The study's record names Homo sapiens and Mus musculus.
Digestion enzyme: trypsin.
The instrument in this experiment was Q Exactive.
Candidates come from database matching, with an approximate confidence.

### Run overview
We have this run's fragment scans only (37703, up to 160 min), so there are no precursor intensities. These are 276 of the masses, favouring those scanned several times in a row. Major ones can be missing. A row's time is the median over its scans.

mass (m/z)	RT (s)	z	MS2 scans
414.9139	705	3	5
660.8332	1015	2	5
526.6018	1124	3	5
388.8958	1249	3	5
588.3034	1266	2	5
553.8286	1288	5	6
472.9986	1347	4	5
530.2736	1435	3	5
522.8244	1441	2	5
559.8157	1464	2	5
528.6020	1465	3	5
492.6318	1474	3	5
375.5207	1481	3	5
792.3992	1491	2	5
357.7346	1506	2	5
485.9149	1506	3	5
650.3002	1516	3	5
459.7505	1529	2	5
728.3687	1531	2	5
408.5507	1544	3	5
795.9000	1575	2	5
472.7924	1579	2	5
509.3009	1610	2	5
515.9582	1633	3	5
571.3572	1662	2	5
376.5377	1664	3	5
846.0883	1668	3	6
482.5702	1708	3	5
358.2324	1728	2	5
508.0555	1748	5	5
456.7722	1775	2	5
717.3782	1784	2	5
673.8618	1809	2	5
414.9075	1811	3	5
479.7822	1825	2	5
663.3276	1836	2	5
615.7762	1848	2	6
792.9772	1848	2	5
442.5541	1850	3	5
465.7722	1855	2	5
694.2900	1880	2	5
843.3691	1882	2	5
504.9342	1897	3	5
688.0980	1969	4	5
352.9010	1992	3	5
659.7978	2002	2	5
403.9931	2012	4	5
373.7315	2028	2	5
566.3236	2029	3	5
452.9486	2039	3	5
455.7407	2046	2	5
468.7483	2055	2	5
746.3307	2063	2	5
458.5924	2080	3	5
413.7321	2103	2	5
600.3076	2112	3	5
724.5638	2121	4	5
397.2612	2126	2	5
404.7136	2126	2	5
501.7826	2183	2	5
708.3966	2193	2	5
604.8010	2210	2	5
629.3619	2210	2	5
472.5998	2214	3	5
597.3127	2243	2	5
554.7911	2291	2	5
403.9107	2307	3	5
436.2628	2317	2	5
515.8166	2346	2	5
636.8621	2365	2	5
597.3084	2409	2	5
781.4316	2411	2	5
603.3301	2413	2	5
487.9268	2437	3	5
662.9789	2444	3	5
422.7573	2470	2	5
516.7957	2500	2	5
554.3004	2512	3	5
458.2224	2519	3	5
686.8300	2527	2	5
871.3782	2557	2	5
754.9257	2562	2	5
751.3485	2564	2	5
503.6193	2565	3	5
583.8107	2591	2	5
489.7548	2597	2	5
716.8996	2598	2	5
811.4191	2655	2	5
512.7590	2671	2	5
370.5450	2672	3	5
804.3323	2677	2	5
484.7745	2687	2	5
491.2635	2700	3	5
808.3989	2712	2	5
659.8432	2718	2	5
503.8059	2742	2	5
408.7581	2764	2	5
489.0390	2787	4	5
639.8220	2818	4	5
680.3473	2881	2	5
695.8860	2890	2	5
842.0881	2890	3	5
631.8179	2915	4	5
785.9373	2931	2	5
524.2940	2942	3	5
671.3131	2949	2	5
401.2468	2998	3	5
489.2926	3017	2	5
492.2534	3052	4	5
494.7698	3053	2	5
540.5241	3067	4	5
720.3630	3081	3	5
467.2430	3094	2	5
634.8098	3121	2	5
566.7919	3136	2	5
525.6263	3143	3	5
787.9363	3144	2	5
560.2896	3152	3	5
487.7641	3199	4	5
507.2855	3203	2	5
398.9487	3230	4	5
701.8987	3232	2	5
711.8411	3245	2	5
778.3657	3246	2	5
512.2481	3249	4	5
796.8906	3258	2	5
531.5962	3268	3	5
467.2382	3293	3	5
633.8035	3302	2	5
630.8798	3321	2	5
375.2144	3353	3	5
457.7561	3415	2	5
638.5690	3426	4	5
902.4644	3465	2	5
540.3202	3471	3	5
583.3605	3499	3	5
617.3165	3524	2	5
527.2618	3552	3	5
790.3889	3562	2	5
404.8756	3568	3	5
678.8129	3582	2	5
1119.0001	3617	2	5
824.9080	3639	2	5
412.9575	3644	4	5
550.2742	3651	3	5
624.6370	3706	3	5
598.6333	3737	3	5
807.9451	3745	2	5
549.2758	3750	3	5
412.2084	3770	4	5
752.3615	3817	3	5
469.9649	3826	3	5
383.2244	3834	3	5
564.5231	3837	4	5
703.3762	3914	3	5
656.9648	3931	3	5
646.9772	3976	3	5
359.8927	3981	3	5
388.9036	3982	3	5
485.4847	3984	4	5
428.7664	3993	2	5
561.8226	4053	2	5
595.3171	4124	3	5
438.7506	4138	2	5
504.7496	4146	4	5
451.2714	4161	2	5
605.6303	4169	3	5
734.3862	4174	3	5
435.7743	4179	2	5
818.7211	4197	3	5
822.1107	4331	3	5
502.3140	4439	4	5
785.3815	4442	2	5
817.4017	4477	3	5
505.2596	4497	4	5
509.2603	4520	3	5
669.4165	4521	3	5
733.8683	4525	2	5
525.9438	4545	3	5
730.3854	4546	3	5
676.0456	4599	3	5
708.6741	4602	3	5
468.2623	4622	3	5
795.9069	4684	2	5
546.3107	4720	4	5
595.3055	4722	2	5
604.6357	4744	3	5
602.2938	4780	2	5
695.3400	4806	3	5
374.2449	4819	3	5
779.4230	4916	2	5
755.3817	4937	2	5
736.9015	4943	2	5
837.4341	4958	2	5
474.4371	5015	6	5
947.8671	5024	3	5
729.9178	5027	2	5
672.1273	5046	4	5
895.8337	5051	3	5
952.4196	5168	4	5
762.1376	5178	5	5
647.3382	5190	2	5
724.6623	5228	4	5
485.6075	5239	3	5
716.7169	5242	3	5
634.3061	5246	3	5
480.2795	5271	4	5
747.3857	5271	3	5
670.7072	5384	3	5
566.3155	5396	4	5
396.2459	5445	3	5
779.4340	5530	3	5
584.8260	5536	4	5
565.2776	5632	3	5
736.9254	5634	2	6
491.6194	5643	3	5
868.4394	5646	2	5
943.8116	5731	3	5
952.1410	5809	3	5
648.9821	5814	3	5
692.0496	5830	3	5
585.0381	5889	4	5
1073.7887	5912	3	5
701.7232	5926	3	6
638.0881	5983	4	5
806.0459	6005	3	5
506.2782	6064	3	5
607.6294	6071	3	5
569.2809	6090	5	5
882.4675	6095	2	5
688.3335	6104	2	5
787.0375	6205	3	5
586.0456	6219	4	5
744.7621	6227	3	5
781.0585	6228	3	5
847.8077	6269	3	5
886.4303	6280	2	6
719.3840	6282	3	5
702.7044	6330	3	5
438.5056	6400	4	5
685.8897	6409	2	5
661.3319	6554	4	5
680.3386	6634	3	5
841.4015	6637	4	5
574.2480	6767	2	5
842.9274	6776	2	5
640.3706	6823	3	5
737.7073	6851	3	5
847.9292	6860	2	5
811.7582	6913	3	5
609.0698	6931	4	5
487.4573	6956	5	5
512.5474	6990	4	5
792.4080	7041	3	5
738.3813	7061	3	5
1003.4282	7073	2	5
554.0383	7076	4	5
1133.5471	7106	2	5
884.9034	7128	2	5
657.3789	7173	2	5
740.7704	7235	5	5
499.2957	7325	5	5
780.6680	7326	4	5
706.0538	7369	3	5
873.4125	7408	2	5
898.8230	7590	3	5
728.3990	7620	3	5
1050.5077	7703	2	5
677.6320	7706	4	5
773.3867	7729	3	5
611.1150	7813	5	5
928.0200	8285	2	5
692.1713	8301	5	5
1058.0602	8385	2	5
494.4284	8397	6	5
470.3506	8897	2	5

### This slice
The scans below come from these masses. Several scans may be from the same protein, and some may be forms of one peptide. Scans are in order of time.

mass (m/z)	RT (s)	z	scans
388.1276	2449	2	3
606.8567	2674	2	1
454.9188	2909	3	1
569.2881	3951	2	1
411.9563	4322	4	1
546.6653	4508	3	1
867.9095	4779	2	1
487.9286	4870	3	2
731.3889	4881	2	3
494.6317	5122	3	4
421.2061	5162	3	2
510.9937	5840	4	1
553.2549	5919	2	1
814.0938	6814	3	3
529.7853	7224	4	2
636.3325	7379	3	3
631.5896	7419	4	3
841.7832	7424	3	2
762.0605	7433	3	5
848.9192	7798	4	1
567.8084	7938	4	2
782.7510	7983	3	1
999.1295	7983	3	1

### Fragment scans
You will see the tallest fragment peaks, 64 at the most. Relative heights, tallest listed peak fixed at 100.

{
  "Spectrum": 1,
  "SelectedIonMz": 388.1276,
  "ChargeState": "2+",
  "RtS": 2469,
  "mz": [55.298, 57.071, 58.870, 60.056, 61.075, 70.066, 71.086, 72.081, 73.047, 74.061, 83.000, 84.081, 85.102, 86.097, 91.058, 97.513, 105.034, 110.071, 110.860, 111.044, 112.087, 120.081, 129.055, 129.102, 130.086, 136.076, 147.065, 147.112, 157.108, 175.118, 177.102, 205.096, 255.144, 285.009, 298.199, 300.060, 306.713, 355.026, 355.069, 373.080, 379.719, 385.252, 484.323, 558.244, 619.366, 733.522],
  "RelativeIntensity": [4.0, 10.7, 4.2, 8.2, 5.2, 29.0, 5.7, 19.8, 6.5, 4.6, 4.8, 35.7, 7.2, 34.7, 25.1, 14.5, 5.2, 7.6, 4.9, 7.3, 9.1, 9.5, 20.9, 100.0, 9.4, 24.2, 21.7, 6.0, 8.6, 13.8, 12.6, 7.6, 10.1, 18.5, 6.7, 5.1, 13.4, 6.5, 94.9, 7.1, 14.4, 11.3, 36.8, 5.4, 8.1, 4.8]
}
Annotated peaks: -
Candidate peptides: unidentified

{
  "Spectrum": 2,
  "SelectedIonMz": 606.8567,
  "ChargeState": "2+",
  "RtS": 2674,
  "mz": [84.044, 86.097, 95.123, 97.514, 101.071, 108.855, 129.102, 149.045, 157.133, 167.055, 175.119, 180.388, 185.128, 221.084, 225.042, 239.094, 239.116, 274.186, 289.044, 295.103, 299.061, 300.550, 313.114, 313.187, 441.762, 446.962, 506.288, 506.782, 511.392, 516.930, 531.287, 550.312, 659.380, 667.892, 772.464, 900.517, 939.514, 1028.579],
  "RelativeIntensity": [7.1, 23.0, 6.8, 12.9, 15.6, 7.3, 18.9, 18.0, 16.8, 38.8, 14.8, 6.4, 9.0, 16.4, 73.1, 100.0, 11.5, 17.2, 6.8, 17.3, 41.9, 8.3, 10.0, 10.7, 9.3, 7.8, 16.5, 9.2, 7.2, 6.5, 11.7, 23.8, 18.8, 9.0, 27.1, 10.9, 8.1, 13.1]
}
Annotated peaks:
- y1 +R, 175.119
- y2 +V, 274.186
- y4 +QE, 531.287
- y5 +K, 659.380
- y6 +I, 772.464
- y7 +Q, 900.517
- y8 +Q, 1028.579
- y9²⁺ +A, 550.312
- b2 +LA, 185.128
- b3 +Q, 313.187
- b8, 939.514
- y7-H2O²⁺, 441.762
- y8-NH3²⁺, 506.288
- a2, 157.133
- imm E-H2O, 84.044
- imm L/I, 86.097
- imm Q, 101.071
Candidate peptides:
1. LAQQIKQEVR: 99%

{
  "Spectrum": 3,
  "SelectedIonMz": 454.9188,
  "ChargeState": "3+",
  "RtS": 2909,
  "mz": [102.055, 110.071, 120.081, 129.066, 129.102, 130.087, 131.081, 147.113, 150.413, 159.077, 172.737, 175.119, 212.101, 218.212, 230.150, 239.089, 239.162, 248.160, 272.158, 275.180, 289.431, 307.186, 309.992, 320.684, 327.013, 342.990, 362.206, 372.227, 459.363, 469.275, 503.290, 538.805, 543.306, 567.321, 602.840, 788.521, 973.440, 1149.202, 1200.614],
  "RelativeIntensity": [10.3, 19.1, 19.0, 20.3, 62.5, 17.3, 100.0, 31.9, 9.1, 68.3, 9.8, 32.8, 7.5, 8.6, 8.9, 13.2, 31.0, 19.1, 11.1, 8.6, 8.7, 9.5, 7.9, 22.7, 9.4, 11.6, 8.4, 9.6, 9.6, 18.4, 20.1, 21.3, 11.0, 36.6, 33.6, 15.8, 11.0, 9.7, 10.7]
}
Annotated peaks:
- y1 +K, 147.113
- y2 +T, 248.160
- y7, 788.521
- y9²⁺ +GC(cam), 503.290
- y10²⁺ +A, 538.805
- y11²⁺ +G, 567.321
- y12²⁺ +A, 602.840
- b2 +SA, 159.077
- y1-H2O, 129.102
- y1-NH3, 130.087
- y2-H2O, 230.150
- b3-H2O, 212.101
- a2, 131.081
- internal AG, 129.066
Candidate peptides:
1. SAAGAGC(cam)SKVLLTK: 99%

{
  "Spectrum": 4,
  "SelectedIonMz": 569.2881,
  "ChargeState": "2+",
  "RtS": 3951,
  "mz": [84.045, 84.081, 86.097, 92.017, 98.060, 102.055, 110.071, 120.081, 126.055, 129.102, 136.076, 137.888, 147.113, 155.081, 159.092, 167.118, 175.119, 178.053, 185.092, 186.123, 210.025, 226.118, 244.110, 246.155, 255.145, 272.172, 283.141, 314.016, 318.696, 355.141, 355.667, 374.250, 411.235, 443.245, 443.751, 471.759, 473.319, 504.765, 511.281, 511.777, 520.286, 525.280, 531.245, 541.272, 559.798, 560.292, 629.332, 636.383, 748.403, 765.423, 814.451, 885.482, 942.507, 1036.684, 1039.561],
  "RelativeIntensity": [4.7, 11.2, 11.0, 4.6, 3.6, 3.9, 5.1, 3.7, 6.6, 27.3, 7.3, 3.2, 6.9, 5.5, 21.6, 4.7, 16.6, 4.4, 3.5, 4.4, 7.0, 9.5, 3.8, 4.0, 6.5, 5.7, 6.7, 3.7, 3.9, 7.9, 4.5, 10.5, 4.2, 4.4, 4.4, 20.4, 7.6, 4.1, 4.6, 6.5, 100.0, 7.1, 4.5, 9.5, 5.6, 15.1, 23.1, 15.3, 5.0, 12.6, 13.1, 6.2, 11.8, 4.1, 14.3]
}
Annotated peaks:
- y1 +R, 175.119
- y2 +A, 246.155
- y3 +K, 374.250
- y4 +V, 473.319
- y5 +Y, 636.383
- y5²⁺, 318.696
- y6 +E, 765.423
- y8²⁺ +GW, 504.765
- y6-NH3, 748.403
- b3-H2O, 355.141
- a1, 102.055
- imm E-H2O, 84.045
- imm K-NH3, 84.081
- imm Y, 136.076
- imm W, 159.092
Candidate peptides:
1. EGWEYVKAR: 99%

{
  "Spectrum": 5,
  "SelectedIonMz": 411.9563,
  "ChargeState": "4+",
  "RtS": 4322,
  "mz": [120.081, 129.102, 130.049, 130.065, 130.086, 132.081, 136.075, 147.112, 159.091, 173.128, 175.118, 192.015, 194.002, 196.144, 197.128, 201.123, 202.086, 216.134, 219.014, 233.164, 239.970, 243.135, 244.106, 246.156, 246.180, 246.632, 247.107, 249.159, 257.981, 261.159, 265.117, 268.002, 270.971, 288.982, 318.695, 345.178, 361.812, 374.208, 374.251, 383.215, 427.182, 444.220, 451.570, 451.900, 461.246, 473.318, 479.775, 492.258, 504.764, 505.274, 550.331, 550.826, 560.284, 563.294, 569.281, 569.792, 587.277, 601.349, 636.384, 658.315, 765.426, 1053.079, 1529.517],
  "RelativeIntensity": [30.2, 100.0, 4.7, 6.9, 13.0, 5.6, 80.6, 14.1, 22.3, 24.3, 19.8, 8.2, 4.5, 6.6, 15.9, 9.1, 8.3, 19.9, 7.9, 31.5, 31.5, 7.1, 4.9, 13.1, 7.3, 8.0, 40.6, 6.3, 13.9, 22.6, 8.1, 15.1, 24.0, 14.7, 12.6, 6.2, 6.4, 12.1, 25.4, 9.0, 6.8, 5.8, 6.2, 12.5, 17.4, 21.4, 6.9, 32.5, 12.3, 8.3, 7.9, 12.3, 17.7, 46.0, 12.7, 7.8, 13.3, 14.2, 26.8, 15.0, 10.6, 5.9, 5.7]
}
Relative to scan 4, the neutral mass is about 507.23 Da heavier. Shared peaks include scan 4's y1, y2, y3, y4, y5, y5²⁺, y6 and y8²⁺.
Annotated peaks:
- y1 +R, 175.118
- y2 +A, 246.156
- y3 +K, 374.251
- y4 +V, 473.318
- y5 +Y, 636.384
- y5²⁺, 318.695
- y6 +E, 765.426
- y6²⁺, 383.215
- y8²⁺ +GW, 504.764
- y9²⁺ +E, 569.281
- y11³⁺ +SK, 451.570
- y6-H2O²⁺, 374.208
- y9-H2O²⁺, 560.284
- a2, 265.117
- internal SKE, 345.178
- imm Y, 136.075
- imm W, 159.091
Candidate peptides:
1. EYSKEGWEYVKAR: 99%

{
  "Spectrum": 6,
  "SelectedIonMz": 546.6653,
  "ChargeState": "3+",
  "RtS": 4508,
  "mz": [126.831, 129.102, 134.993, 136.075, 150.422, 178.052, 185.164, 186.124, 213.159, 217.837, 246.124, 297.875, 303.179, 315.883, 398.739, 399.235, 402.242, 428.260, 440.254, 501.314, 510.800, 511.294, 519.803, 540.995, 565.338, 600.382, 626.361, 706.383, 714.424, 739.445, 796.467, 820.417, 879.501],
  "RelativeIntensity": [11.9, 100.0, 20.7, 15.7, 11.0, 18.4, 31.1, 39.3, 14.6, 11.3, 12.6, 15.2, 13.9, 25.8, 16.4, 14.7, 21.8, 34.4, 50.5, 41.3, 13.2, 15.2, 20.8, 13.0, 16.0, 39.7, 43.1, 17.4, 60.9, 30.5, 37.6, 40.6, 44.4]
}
Annotated peaks:
- y3 +AGR, 303.179
- y4 +V, 402.242
- y5 +V, 501.314
- y6 +V, 600.382
- y7 +N, 714.424
- b4, 428.260
- b6 +PT, 626.361
- b7 +L, 739.445
- b8 +G, 796.467
- b8²⁺, 398.739
- b10²⁺ +KN, 519.803
- b10-H2O²⁺, 510.800
- b10-NH3²⁺, 511.294
- internal GK, 186.124
- internal GKNV, 399.235
Candidate peptides:
1. RTGIPTLGKNVVVAGR: 99%

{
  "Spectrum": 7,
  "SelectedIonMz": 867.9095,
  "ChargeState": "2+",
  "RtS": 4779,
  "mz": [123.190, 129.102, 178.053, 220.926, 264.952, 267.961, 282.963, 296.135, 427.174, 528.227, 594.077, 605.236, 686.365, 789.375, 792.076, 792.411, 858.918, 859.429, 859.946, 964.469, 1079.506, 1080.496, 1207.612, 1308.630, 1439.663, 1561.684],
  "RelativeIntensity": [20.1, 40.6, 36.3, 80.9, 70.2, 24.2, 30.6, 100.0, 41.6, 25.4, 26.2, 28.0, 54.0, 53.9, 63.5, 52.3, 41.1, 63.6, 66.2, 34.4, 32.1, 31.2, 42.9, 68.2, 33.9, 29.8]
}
Annotated peaks:
- y6, 686.365
- y8 +MF, 964.469
- y9 +D, 1079.506
- y10 +K, 1207.612
- y11 +T, 1308.630
- y12 +M, 1439.663
- b3 +ASH, 296.135
- b4 +M, 427.174
- b5 +T, 528.227
- parent-H2O²⁺, 858.918
Candidate peptides:
1. ASHMTKDMFPGPYPR: 90%

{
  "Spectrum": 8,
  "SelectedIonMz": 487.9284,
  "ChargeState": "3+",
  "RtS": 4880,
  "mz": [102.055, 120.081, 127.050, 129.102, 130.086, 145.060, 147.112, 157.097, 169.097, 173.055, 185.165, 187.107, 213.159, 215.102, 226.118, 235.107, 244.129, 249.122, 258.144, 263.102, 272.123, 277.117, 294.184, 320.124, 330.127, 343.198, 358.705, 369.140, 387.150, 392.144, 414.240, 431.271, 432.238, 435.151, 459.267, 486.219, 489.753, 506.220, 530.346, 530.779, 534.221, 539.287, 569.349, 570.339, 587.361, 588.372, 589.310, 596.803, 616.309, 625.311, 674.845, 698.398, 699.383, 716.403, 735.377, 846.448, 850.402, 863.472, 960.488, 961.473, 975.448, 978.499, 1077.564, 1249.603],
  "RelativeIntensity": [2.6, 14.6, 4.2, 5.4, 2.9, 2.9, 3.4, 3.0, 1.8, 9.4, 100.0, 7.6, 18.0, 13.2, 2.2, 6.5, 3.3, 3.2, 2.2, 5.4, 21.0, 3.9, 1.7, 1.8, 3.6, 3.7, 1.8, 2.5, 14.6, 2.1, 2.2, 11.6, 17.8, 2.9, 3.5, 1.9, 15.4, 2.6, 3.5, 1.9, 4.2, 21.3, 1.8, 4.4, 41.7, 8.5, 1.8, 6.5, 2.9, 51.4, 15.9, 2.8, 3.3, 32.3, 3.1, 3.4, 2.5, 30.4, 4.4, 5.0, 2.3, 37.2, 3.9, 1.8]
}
Annotated peaks:
- y1 +K, 147.112
- y3 +RQ, 431.271
- y5 +GV, 587.361
- y5²⁺, 294.184
- y6 +E, 716.403
- y6²⁺, 358.705
- y7 +F, 863.472
- y7²⁺, 432.238
- y8 +D, 978.499
- y8²⁺, 489.753
- y9 +V, 1077.564
- y9²⁺, 539.287
- y10²⁺ +D, 596.803
- y11²⁺ +G, 625.311
- y12²⁺ +V, 674.845
- b2 +LV, 213.159
- y1-H2O, 129.102
- y1-NH3, 130.086
- y2-NH3, 258.144
- y3-NH3, 414.240
- y5-NH3, 570.339
- y6-H2O, 698.398
- y6-NH3, 699.383
- y7-NH3, 846.448
- y8-H2O, 960.488
- y8-NH3, 961.473
- y9-NH3²⁺, 530.779
- y11-H2O²⁺, 616.309
- a2, 185.165
- internal GD-CO, 145.060
- internal VG, 157.097
- internal GD, 173.055
- internal DV-CO, 187.107
- internal DV, 215.102
- internal DF-CO, 235.107
- internal FE-CO, 249.122
- internal DF, 263.102
- internal VGD, 272.123
- internal FE, 277.117
- internal DVD, 330.127
- internal GDVD, 387.150
- internal DFE, 392.144
- imm E, 102.055
- imm F, 120.081
Candidate peptides:
1. LVGDVDFEGVRQK: 99%

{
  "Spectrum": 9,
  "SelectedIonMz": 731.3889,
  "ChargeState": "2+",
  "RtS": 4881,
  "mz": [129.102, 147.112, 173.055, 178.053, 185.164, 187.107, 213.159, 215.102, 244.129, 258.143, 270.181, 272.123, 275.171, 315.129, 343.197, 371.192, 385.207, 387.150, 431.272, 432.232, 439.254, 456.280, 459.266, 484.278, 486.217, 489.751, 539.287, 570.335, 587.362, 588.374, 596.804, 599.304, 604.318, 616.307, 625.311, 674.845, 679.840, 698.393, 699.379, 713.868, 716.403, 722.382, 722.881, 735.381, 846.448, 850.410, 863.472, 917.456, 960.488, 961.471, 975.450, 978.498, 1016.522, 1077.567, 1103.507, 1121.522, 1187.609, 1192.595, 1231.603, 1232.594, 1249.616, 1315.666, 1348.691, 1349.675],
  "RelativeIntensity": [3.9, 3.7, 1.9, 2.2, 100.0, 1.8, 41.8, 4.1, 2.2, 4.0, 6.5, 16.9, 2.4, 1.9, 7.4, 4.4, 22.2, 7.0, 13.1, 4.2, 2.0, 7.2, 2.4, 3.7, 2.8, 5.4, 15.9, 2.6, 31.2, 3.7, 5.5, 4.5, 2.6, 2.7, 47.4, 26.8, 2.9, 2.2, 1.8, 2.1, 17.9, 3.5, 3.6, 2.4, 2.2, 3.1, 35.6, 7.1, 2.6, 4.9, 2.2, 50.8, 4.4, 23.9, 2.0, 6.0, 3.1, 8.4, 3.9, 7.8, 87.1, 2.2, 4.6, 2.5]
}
The same neutral mass as scan 8, at another charge and at about the same time. Shared peaks include scan 8's y7, y8, y8²⁺, y9, y9²⁺, y10²⁺, y11²⁺ and y12²⁺.
Annotated peaks:
- y1 +K, 147.112
- y2 +Q, 275.171
- y3 +R, 431.272
- y5 +GV, 587.362
- y6 +E, 716.403
- y7 +F, 863.472
- y8 +D, 978.498
- y8²⁺, 489.751
- y9 +V, 1077.567
- y9²⁺, 539.287
- y10 +D, 1192.595
- y10²⁺, 596.804
- y11 +G, 1249.616
- y11²⁺, 625.311
- y12 +V, 1348.691
- y12²⁺, 674.845
- b2 +LV, 213.159
- b3 +G, 270.181
- b4 +D, 385.207
- b5 +V, 484.278
- b6 +D, 599.304
- b11, 1187.609
- b12 +Q, 1315.666
- y1-H2O, 129.102
- y2-NH3, 258.143
- y5-NH3, 570.335
- y6-H2O, 698.393
- y6-NH3, 699.379
- y7-NH3, 846.448
- y8-H2O, 960.488
- y8-NH3, 961.471
- y11-H2O, 1231.603
- y11-NH3, 1232.594
- y11-H2O²⁺, 616.307
- a2, 185.164
- a5, 456.280
- parent-H2O²⁺, 722.382
- parent-NH3²⁺, 722.881
- internal GD, 173.055
- internal DV-CO, 187.107
- internal DV, 215.102
- internal VGD, 272.123
- internal VGDV, 371.192
- internal GDVD, 387.150
Candidate peptides:
1. LVGDVDFEGVRQK: 99%

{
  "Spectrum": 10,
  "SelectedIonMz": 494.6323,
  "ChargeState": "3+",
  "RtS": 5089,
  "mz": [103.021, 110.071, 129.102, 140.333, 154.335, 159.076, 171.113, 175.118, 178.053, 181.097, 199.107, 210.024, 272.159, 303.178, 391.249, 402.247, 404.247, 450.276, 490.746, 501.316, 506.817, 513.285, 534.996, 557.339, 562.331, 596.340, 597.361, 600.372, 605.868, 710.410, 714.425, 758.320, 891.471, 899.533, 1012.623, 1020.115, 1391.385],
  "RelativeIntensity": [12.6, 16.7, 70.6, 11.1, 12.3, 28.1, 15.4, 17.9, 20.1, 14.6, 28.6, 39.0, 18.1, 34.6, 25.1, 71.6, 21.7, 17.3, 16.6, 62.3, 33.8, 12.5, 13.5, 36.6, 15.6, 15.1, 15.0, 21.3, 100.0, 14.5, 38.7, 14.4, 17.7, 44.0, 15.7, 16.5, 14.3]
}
Relative to scan 6, this peptide measures about 156.10 Da lighter. The peaks in common include that scan's y3, y4, y5, y6 and y7. Moved by the same mass: that scan's b4 to 272.159 (b3 here).
Annotated peaks:
- y1 +R, 175.118
- y3 +AG, 303.178
- y4 +V, 402.247
- y5 +V, 501.316
- y6 +V, 600.372
- y7 +N, 714.425
- y9 +GK, 899.533
- y9²⁺, 450.276
- y10 +L, 1012.623
- y10²⁺, 506.817
- y11²⁺ +T, 557.339
- y12²⁺ +P, 605.868
- y12³⁺, 404.247
- b2 +TG, 159.076
- b3 +I, 272.159
- y12-NH3²⁺, 597.361
- internal GI, 171.113
- internal PT-H2O, 181.097
- internal PT, 199.107
Candidate peptides:
1. TGIPTLGKNVVVAGR: 99%

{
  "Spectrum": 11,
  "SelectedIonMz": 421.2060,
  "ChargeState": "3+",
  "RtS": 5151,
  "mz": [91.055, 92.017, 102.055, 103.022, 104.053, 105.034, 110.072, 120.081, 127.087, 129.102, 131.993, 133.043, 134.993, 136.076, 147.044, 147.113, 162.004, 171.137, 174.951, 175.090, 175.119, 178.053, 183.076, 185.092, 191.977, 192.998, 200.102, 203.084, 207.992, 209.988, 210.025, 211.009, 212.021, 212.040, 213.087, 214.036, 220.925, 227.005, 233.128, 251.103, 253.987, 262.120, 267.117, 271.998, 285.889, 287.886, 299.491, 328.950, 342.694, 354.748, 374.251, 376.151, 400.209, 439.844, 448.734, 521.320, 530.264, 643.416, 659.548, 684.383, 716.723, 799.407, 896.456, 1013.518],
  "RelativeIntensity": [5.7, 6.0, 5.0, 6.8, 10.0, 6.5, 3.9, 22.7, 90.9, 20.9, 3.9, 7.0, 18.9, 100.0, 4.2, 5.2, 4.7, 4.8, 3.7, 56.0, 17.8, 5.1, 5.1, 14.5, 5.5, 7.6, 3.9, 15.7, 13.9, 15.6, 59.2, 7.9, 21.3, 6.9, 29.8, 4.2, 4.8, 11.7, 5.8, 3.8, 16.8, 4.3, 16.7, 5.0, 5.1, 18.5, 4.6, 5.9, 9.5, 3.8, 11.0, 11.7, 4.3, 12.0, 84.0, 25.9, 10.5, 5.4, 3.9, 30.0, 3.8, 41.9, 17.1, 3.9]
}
Annotated peaks:
- y1 +R, 175.119
- y3 +AK, 374.251
- y4 +F, 521.320
- y5 +Y, 684.383
- y5²⁺, 342.694
- y6 +D, 799.407
- y6²⁺, 400.209
- y7 +P, 896.456
- y7²⁺, 448.734
- y7³⁺, 299.491
- y8²⁺ +Y, 530.264
- b2 +AM, 203.084
- a2, 175.090
- internal PD-CO, 185.092
- internal PD, 213.087
- internal YPD, 376.151
- imm M, 104.053
- imm F, 120.081
- imm Y, 136.076
Candidate peptides:
1. AMYPDYFAKR: 99%

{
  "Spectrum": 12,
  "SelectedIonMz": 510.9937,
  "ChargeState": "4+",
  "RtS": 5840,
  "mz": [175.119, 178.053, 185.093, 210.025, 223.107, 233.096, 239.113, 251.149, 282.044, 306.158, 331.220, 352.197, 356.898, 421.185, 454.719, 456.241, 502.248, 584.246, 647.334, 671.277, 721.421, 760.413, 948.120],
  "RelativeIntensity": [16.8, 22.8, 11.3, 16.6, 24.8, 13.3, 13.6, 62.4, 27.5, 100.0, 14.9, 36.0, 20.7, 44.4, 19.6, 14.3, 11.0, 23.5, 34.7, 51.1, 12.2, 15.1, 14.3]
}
Annotated peaks:
- y1 +R, 175.119
- y2 +M, 306.158
- y3 +D, 421.185
- y4 +Y, 584.246
- y5 +S, 671.277
- b2 +IH, 251.149
- b3 +T, 352.197
- internal HT, 239.113
Candidate peptides:
1. IHTPMEYKGELASYDMR: 90%

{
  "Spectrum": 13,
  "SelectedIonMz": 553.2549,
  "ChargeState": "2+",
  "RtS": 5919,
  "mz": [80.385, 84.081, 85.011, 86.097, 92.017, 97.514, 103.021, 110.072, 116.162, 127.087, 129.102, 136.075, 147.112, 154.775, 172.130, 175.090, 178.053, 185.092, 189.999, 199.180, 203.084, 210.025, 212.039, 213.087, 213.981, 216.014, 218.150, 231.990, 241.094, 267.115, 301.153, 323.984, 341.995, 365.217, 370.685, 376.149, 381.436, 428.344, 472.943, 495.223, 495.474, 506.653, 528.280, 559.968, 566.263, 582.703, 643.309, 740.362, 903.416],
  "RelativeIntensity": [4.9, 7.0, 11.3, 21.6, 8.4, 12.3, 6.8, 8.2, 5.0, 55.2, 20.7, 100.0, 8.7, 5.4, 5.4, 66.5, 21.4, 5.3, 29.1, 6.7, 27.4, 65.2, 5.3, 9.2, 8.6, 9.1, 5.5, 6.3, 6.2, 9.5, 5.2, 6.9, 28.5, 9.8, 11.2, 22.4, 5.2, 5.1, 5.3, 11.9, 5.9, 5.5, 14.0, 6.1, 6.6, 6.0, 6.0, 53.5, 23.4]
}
Compared with scan 11, this peptide measures about 156.10 Da lighter. Shared peaks include that scan's b2. Moved by the same mass: that scan's y3 to 218.150 (y2 here), y4 to 365.217 (y3 here), y5 to 528.280 (y4 here), y6 to 643.309 (y5 here), y7 to 740.362 (y6 here).
Annotated peaks:
- y1 +K, 147.112
- y2 +A, 218.150
- y3 +F, 365.217
- y4 +Y, 528.280
- y5 +D, 643.309
- y6 +P, 740.362
- y6²⁺, 370.685
- y7 +Y, 903.416
- b2 +AM, 203.084
- y1-H2O, 129.102
- a2, 175.090
- internal PD-CO, 185.092
- internal PD, 213.087
- internal YPD, 376.149
- imm K-NH3, 84.081
- imm Y, 136.075
Candidate peptides:
1. AMYPDYFAK: 99%

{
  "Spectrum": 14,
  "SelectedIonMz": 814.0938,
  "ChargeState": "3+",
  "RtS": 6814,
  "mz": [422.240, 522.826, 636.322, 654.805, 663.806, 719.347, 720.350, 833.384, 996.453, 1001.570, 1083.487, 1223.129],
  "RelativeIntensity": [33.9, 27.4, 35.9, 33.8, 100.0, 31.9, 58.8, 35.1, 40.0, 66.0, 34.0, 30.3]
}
Annotated peaks:
- y3 +KFQ, 422.240
- y9, 1001.570
- b6, 719.347
- b7 +N, 833.384
- b8 +Y, 996.453
- b9 +S, 1083.487
- b11²⁺ +KD, 663.806
- b12²⁺ +L, 720.350
- b11-H2O²⁺, 654.805
Candidate peptides:
1. RSTC(cam)TINYSKDLPLAQGIKFQ: 90%

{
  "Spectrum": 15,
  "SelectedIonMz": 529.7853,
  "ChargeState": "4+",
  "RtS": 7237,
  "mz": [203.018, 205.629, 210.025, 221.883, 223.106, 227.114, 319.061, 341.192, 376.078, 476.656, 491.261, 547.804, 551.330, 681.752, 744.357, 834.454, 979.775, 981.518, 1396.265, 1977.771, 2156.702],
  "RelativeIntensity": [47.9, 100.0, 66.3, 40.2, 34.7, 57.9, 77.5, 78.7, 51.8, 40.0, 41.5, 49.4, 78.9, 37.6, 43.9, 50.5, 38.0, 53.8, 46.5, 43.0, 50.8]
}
Annotated peaks:
- y7, 834.454
- y8 +F, 981.518
- y8²⁺, 491.261
- y9²⁺ +L, 547.804
- b3 +SRP, 341.192
- b5 +PL, 551.330
- b2-NH3, 227.114
Candidate peptides:
1. SRPPLQDDLLFFEKAPSR: 90%

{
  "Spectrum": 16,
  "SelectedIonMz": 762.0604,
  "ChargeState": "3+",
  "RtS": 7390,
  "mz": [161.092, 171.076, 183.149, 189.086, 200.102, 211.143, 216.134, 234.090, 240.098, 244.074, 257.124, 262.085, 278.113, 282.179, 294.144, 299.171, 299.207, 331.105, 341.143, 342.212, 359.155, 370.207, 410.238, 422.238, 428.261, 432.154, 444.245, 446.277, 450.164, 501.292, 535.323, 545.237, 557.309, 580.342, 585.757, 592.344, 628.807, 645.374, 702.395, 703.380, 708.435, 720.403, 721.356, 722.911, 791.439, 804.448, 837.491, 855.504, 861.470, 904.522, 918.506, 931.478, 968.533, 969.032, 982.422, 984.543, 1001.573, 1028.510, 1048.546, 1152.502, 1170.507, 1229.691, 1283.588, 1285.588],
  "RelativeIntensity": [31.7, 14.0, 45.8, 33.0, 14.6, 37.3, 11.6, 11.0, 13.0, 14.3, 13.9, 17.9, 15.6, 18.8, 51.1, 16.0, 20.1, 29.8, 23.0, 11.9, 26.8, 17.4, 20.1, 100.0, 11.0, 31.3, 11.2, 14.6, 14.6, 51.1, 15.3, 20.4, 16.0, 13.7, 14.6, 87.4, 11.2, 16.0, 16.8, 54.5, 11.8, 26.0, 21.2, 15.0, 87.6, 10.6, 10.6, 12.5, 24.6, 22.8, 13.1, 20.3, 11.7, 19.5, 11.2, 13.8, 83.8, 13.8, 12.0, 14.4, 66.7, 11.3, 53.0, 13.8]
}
Compared with scan 14, this peptide measures about 156.10 Da lighter. Recurring here: scan 14's y3 and y9. Moved by the same mass, divided by the ion's charge: scan 14's b11²⁺ to 585.757 (b10²⁺ here).
Annotated peaks:
- y2 +FQ, 294.144
- y3 +K, 422.238
- y4 +I, 535.323
- y5 +G, 592.344
- y6 +Q, 720.403
- y7 +A, 791.439
- y8 +L, 904.522
- y9 +P, 1001.573
- y9²⁺, 501.292
- y11 +DL, 1229.691
- y13²⁺ +SK, 722.911
- y14²⁺ +Y, 804.448
- y15²⁺ +N, 861.470
- y17²⁺ +TI, 968.533
- y18²⁺ +C(cam), 1048.546
- b2 +ST, 189.086
- b4 +C(cam)T, 450.164
- b10, 1170.507
- b10²⁺, 585.757
- b11 +L, 1283.588
- y6-NH3, 703.380
- y9-NH3, 984.543
- b2-H2O, 171.076
- b3-H2O, 331.105
- b4-H2O, 432.154
- b5-H2O, 545.237
- b10-H2O, 1152.502
- a2, 161.092
- internal LP-CO, 183.149
- internal AQ, 200.102
- internal LP, 211.143
- internal SK, 216.134
- internal TC(cam)-CO, 234.090
- internal TC(cam)-H2O, 244.074
- internal AQG, 257.124
- internal TC(cam), 262.085
- internal NY, 278.113
- internal PLA, 282.179
- internal QGI, 299.171
- internal GIK, 299.207
- internal LAQG, 370.207
- internal PLAQ, 410.238
- internal SKDL, 444.245
- internal GIKF, 446.277
- internal PLAQGI, 580.342
- y17²⁺ iso1, 969.032
Candidate peptides:
1. STC(cam)TINYSKDLPLAQGIKFQ: 99%

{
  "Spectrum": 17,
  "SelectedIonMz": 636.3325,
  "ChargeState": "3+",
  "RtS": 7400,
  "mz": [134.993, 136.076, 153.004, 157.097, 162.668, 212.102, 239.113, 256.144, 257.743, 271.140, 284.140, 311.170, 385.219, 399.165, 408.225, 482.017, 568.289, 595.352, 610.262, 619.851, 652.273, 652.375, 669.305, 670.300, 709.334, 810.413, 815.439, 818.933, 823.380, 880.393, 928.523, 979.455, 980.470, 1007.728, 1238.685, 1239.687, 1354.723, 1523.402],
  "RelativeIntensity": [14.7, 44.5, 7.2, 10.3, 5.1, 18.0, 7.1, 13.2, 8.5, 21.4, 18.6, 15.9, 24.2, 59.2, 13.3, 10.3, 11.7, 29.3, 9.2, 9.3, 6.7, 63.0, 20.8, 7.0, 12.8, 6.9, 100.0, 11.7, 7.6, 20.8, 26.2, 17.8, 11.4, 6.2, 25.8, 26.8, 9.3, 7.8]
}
Annotated peaks:
- y3 +HTK, 385.219
- y5 +PL, 595.352
- y6 +G, 652.375
- y7 +Y, 815.439
- y7²⁺, 408.225
- y8 +L, 928.523
- y11 +PNV, 1238.685
- y11²⁺, 619.851
- y14²⁺ +PWD, 818.933
- b2 +VG, 157.097
- b3 +N, 271.140
- b6 +PWD, 669.305
- b8 +PN, 880.393
- b9 +V, 979.455
- y14-NH3²⁺, 810.413
- b6-NH3, 652.273
- internal NP, 212.102
- internal HT, 239.113
- internal PW-CO, 256.144
- internal PW, 284.140
- internal PNV, 311.170
- internal PWD, 399.165
- internal PWDPN, 610.262
- internal PWDPNV, 709.334
- imm Y, 136.076
- y11 iso1, 1239.687
Candidate peptides:
1. VGNPWDPNVLYGPLHTK: 99%

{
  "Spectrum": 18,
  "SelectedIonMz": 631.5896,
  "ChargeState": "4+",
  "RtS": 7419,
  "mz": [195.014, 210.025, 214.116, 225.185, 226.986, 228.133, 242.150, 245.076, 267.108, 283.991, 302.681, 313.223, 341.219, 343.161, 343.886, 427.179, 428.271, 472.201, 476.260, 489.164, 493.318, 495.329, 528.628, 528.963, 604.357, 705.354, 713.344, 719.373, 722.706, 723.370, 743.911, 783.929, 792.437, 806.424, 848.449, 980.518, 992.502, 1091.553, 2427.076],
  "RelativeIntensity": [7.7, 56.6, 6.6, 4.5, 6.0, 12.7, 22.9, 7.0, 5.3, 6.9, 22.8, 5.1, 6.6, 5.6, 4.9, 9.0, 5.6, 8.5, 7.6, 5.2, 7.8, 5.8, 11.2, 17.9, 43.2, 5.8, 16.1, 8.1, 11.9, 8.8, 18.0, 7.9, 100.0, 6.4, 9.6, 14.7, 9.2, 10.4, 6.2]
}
Annotated peaks:
- y5, 604.357
- y5²⁺, 302.681
- y6 +D, 719.373
- y7 +S, 806.424
- y8 +W, 992.502
- y9 +V, 1091.553
- y13²⁺, 743.911
- y14²⁺ +P, 792.437
- y14³⁺, 528.628
- b3 +AGI, 242.150
- b4 +V, 341.219
- b7 +QED, 713.344
- y14-NH3²⁺, 783.929
- a4, 313.223
- internal VQ, 228.133
- internal ED, 245.076
- internal DVQ, 343.161
- internal VQED, 472.201
- internal PGLKV, 495.329
- y14³⁺ iso1, 528.963
Candidate peptides:
1. AGIVQEDVQPPGLKVWSDPFGRK: 90%

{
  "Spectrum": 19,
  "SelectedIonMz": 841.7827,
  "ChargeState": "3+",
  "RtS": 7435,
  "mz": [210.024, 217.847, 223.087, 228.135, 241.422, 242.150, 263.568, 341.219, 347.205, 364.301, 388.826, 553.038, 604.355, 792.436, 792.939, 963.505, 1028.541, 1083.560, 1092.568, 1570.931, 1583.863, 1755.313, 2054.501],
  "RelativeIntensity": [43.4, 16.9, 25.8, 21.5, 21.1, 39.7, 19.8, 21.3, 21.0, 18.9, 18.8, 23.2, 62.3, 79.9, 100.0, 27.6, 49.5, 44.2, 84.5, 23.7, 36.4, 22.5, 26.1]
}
The same neutral mass as scan 18, at another charge and at about the same time. Shared peaks include scan 18's b3, b4, y5 and y14²⁺.
Annotated peaks:
- y5, 604.355
- y14, 1583.863
- y14²⁺, 792.436
- y17²⁺ +DVQ, 963.505
- b3 +AGI, 242.150
- b4 +V, 341.219
- y19-NH3²⁺, 1083.560
- y14²⁺ iso1, 792.939
Candidate peptides:
1. AGIVQEDVQPPGLKVWSDPFGRK: 60%
2. none of these: 40%

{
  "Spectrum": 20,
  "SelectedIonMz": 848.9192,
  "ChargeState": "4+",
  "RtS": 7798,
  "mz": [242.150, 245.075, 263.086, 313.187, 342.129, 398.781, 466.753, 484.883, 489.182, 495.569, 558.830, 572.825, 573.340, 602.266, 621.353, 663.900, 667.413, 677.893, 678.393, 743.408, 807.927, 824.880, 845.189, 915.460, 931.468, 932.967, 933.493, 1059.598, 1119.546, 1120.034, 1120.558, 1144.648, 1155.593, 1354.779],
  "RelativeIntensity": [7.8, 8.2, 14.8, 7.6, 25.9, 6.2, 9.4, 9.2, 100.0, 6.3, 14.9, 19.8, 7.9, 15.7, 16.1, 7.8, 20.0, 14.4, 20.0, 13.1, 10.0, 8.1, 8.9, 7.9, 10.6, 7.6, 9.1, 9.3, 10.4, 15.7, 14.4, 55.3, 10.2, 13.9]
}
Annotated peaks:
- y2 +DE, 263.086
- y4 +PE, 489.182
- y5 +L, 602.266
- y10, 1155.593
- b10, 1144.648
- b10²⁺, 572.825
- b11²⁺ +P, 621.353
- b12 +I, 1354.779
- b12²⁺, 677.893
- b13²⁺ +M, 743.408
- b14²⁺ +E, 807.927
- b19²⁺, 1119.546
- y2-H2O, 245.075
- internal IQ, 242.150
- internal PSK, 313.187
- internal PED, 342.129
- internal PSKIQL, 667.413
- b12²⁺ iso1, 678.393
Candidate peptides:
1. LVKYREANGLPIMESNC(cam)FDPSKIQLPEDE: 90%

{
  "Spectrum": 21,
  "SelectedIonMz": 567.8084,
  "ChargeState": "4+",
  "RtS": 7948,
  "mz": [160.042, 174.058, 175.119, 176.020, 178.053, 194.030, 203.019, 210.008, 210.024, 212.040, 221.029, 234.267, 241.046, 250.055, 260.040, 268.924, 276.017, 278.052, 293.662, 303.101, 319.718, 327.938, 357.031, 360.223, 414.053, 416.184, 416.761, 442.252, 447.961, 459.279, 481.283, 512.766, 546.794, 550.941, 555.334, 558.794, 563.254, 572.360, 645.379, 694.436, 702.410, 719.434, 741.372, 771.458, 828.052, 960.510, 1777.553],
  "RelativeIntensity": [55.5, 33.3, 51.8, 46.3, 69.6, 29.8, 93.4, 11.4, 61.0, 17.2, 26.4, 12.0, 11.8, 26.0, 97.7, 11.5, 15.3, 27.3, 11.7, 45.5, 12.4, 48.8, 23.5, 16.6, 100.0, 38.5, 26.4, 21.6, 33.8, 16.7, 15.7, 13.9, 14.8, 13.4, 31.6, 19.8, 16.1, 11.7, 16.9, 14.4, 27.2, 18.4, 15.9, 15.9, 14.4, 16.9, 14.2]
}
Annotated peaks: -
Candidate peptides: no peptide assigned

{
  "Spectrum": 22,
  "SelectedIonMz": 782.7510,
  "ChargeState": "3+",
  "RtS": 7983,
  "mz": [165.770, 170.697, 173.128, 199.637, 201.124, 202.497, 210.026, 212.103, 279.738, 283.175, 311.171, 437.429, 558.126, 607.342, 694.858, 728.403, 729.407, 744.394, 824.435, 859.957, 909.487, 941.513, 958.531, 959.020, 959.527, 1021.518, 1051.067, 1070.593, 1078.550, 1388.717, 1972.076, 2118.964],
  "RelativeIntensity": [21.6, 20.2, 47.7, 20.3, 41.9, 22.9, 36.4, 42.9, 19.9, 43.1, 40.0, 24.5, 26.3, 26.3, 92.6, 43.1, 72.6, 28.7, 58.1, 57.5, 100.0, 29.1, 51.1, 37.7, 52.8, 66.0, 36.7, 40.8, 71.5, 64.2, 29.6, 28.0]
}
Annotated peaks:
- y9, 1021.518
- y10 +G, 1078.550
- y14, 1388.717
- y14²⁺, 694.858
- y15²⁺ +V, 744.394
- b9, 958.531
- b3-NH3, 311.171
- b9-NH3, 941.513
- internal PGG, 212.103
- b9 iso1, 959.527
Candidate peptides:
1. QKAGYITPVPGGVGPMTVAMLMK: 60%
2. none of these: 40%

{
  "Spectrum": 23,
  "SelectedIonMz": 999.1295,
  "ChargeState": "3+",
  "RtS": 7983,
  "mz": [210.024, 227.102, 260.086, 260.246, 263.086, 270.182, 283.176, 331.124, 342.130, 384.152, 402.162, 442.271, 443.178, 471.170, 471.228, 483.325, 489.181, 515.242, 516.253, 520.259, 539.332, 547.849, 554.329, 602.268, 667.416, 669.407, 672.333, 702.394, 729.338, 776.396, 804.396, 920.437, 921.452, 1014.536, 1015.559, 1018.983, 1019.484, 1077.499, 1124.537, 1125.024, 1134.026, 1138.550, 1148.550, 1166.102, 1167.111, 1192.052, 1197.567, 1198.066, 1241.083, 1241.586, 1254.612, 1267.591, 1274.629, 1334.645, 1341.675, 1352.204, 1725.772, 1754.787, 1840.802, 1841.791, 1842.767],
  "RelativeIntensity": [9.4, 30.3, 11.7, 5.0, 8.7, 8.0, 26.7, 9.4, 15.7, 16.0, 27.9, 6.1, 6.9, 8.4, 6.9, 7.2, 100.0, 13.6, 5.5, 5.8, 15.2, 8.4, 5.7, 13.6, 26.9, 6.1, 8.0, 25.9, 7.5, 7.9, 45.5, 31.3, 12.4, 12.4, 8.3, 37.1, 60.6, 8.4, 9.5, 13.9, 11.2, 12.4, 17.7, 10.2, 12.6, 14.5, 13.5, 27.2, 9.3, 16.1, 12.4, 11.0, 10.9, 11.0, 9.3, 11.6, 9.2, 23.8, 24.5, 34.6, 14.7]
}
Relative to scan 20, this peptide measures about 397.28 Da lighter. Shared peaks include that scan's y2, y4 and y5.
Annotated peaks:
- y2 +DE, 263.086
- y4 +PE, 489.181
- y5 +L, 602.268
- b4, 520.259
- b7 +NGL, 804.396
- b9 +PI, 1014.536
- b11 +ME, 1274.629
- b15, 1725.772
- b16 +D, 1840.802
- b21²⁺, 1197.567
- y4-H2O, 471.170
- y10-NH3, 1138.550
- b12-H2O²⁺, 672.333
- b13-H2O²⁺, 729.338
- b20-H2O²⁺, 1124.537
- b20-NH3²⁺, 1125.024
- internal PED, 342.130
- internal REAN, 471.228
- internal PSKIQ, 554.329
- internal PSKIQL, 667.416
- b21²⁺ iso1, 1198.066
- b16 iso1, 1841.791
Candidate peptides:
1. YREANGLPIMESNCFDPSKIQLPEDE: 90%
Likely co-fragmented peptide: SGDAAIVDMVPGKPMC(cam)VESFSDYPPLGR, charge 3, m/z 999.14; its peaks: b3 260.086, b4 331.124, b5 402.162, y5 539.332, y6 702.394, y11 1267.591, y15 1754.787

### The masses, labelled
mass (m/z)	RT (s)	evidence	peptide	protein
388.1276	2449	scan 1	unassigned	-
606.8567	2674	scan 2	LAQQIKQEVR	MTHFD2
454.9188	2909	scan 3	SAAGAGC(cam)SKVLLTK	MRM3
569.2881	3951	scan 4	EGWEYVKAR	MICOS13
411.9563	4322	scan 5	EYSKEGWEYVKAR	MICOS13
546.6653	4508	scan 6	RTGIPTLGKNVVVAGR	MTHFD2
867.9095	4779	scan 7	ASHMTKDMFPGPYPR	NDUFB8
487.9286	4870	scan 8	LVGDVDFEGVRQK	MTHFD2
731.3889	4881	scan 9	LVGDVDFEGVRQK	MTHFD2
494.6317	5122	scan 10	TGIPTLGKNVVVAGR	MTHFD2
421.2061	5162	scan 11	AMYPDYFAKR	NDUFB9
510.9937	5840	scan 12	IHTPMEYKGELASYDMR	IDH3B
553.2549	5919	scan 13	AMYPDYFAK	NDUFB9
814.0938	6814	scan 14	RSTC(cam)TINYSKDLPLAQGIKFQ	ALDH7A1
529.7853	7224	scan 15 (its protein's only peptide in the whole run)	SRPPLQDDLLFFEKAPSR	MTFR1 (rests on one peptide)
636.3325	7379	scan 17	VGNPWDPNVLYGPLHTK	ALDH7A1
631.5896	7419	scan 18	AGIVQEDVQPPGLKVWSDPFGRK	SMIM20
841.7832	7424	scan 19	AGIVQEDVQPPGLKVWSDPFGRK (uncertain)	SMIM20, if the peptide is right
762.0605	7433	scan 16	STC(cam)TINYSKDLPLAQGIKFQ	ALDH7A1
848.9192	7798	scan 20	LVKYREANGLPIMESNC(cam)FDPSKIQLPEDE	NDUFB11
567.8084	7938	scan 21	unassigned	-
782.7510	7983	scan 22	QKAGYITPVPGGVGPMTVAMLMK (uncertain)	MTHFD2, if the peptide is right
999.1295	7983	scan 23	YREANGLPIMESNCFDPSKIQLPEDE	NDUFB11

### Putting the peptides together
- Scans 2, 6, 8, 9 and 10: 4 peptides of Bifunctional methylenetetrahydrofolate dehydrogenase/cyclohydrolase, mitochondrial (MTHFD2, P13995). These scans cover residues 45-54, 186-201 and 289-301 of its 350 residues. Scan 22 may belong here too.
- Scans 4 and 5: 2 peptides of MICOS complex subunit MIC13 (MICOS13, Q5XKP0). These scans cover residues 104-116 of its 118 residues.
- Scans 11 and 13: 2 peptides of NADH dehydrogenase [ubiquinone] 1 beta subcomplex subunit 9 (NDUFB9, Q9Y6M9). These scans cover residues 113-122 of its 179 residues.
- Scans 14, 16 and 17: 3 peptides of Alpha-aminoadipic semialdehyde dehydrogenase (ALDH7A1, P49419). These scans cover residues 359-375 and 519-539 of its 539 residues.
- Scans 20 and 23: 2 peptides of NADH dehydrogenase [ubiquinone] 1 beta subcomplex subunit 11, mitochondrial (NDUFB11, Q9NX14). These scans cover residues 125-153 of its 153 residues.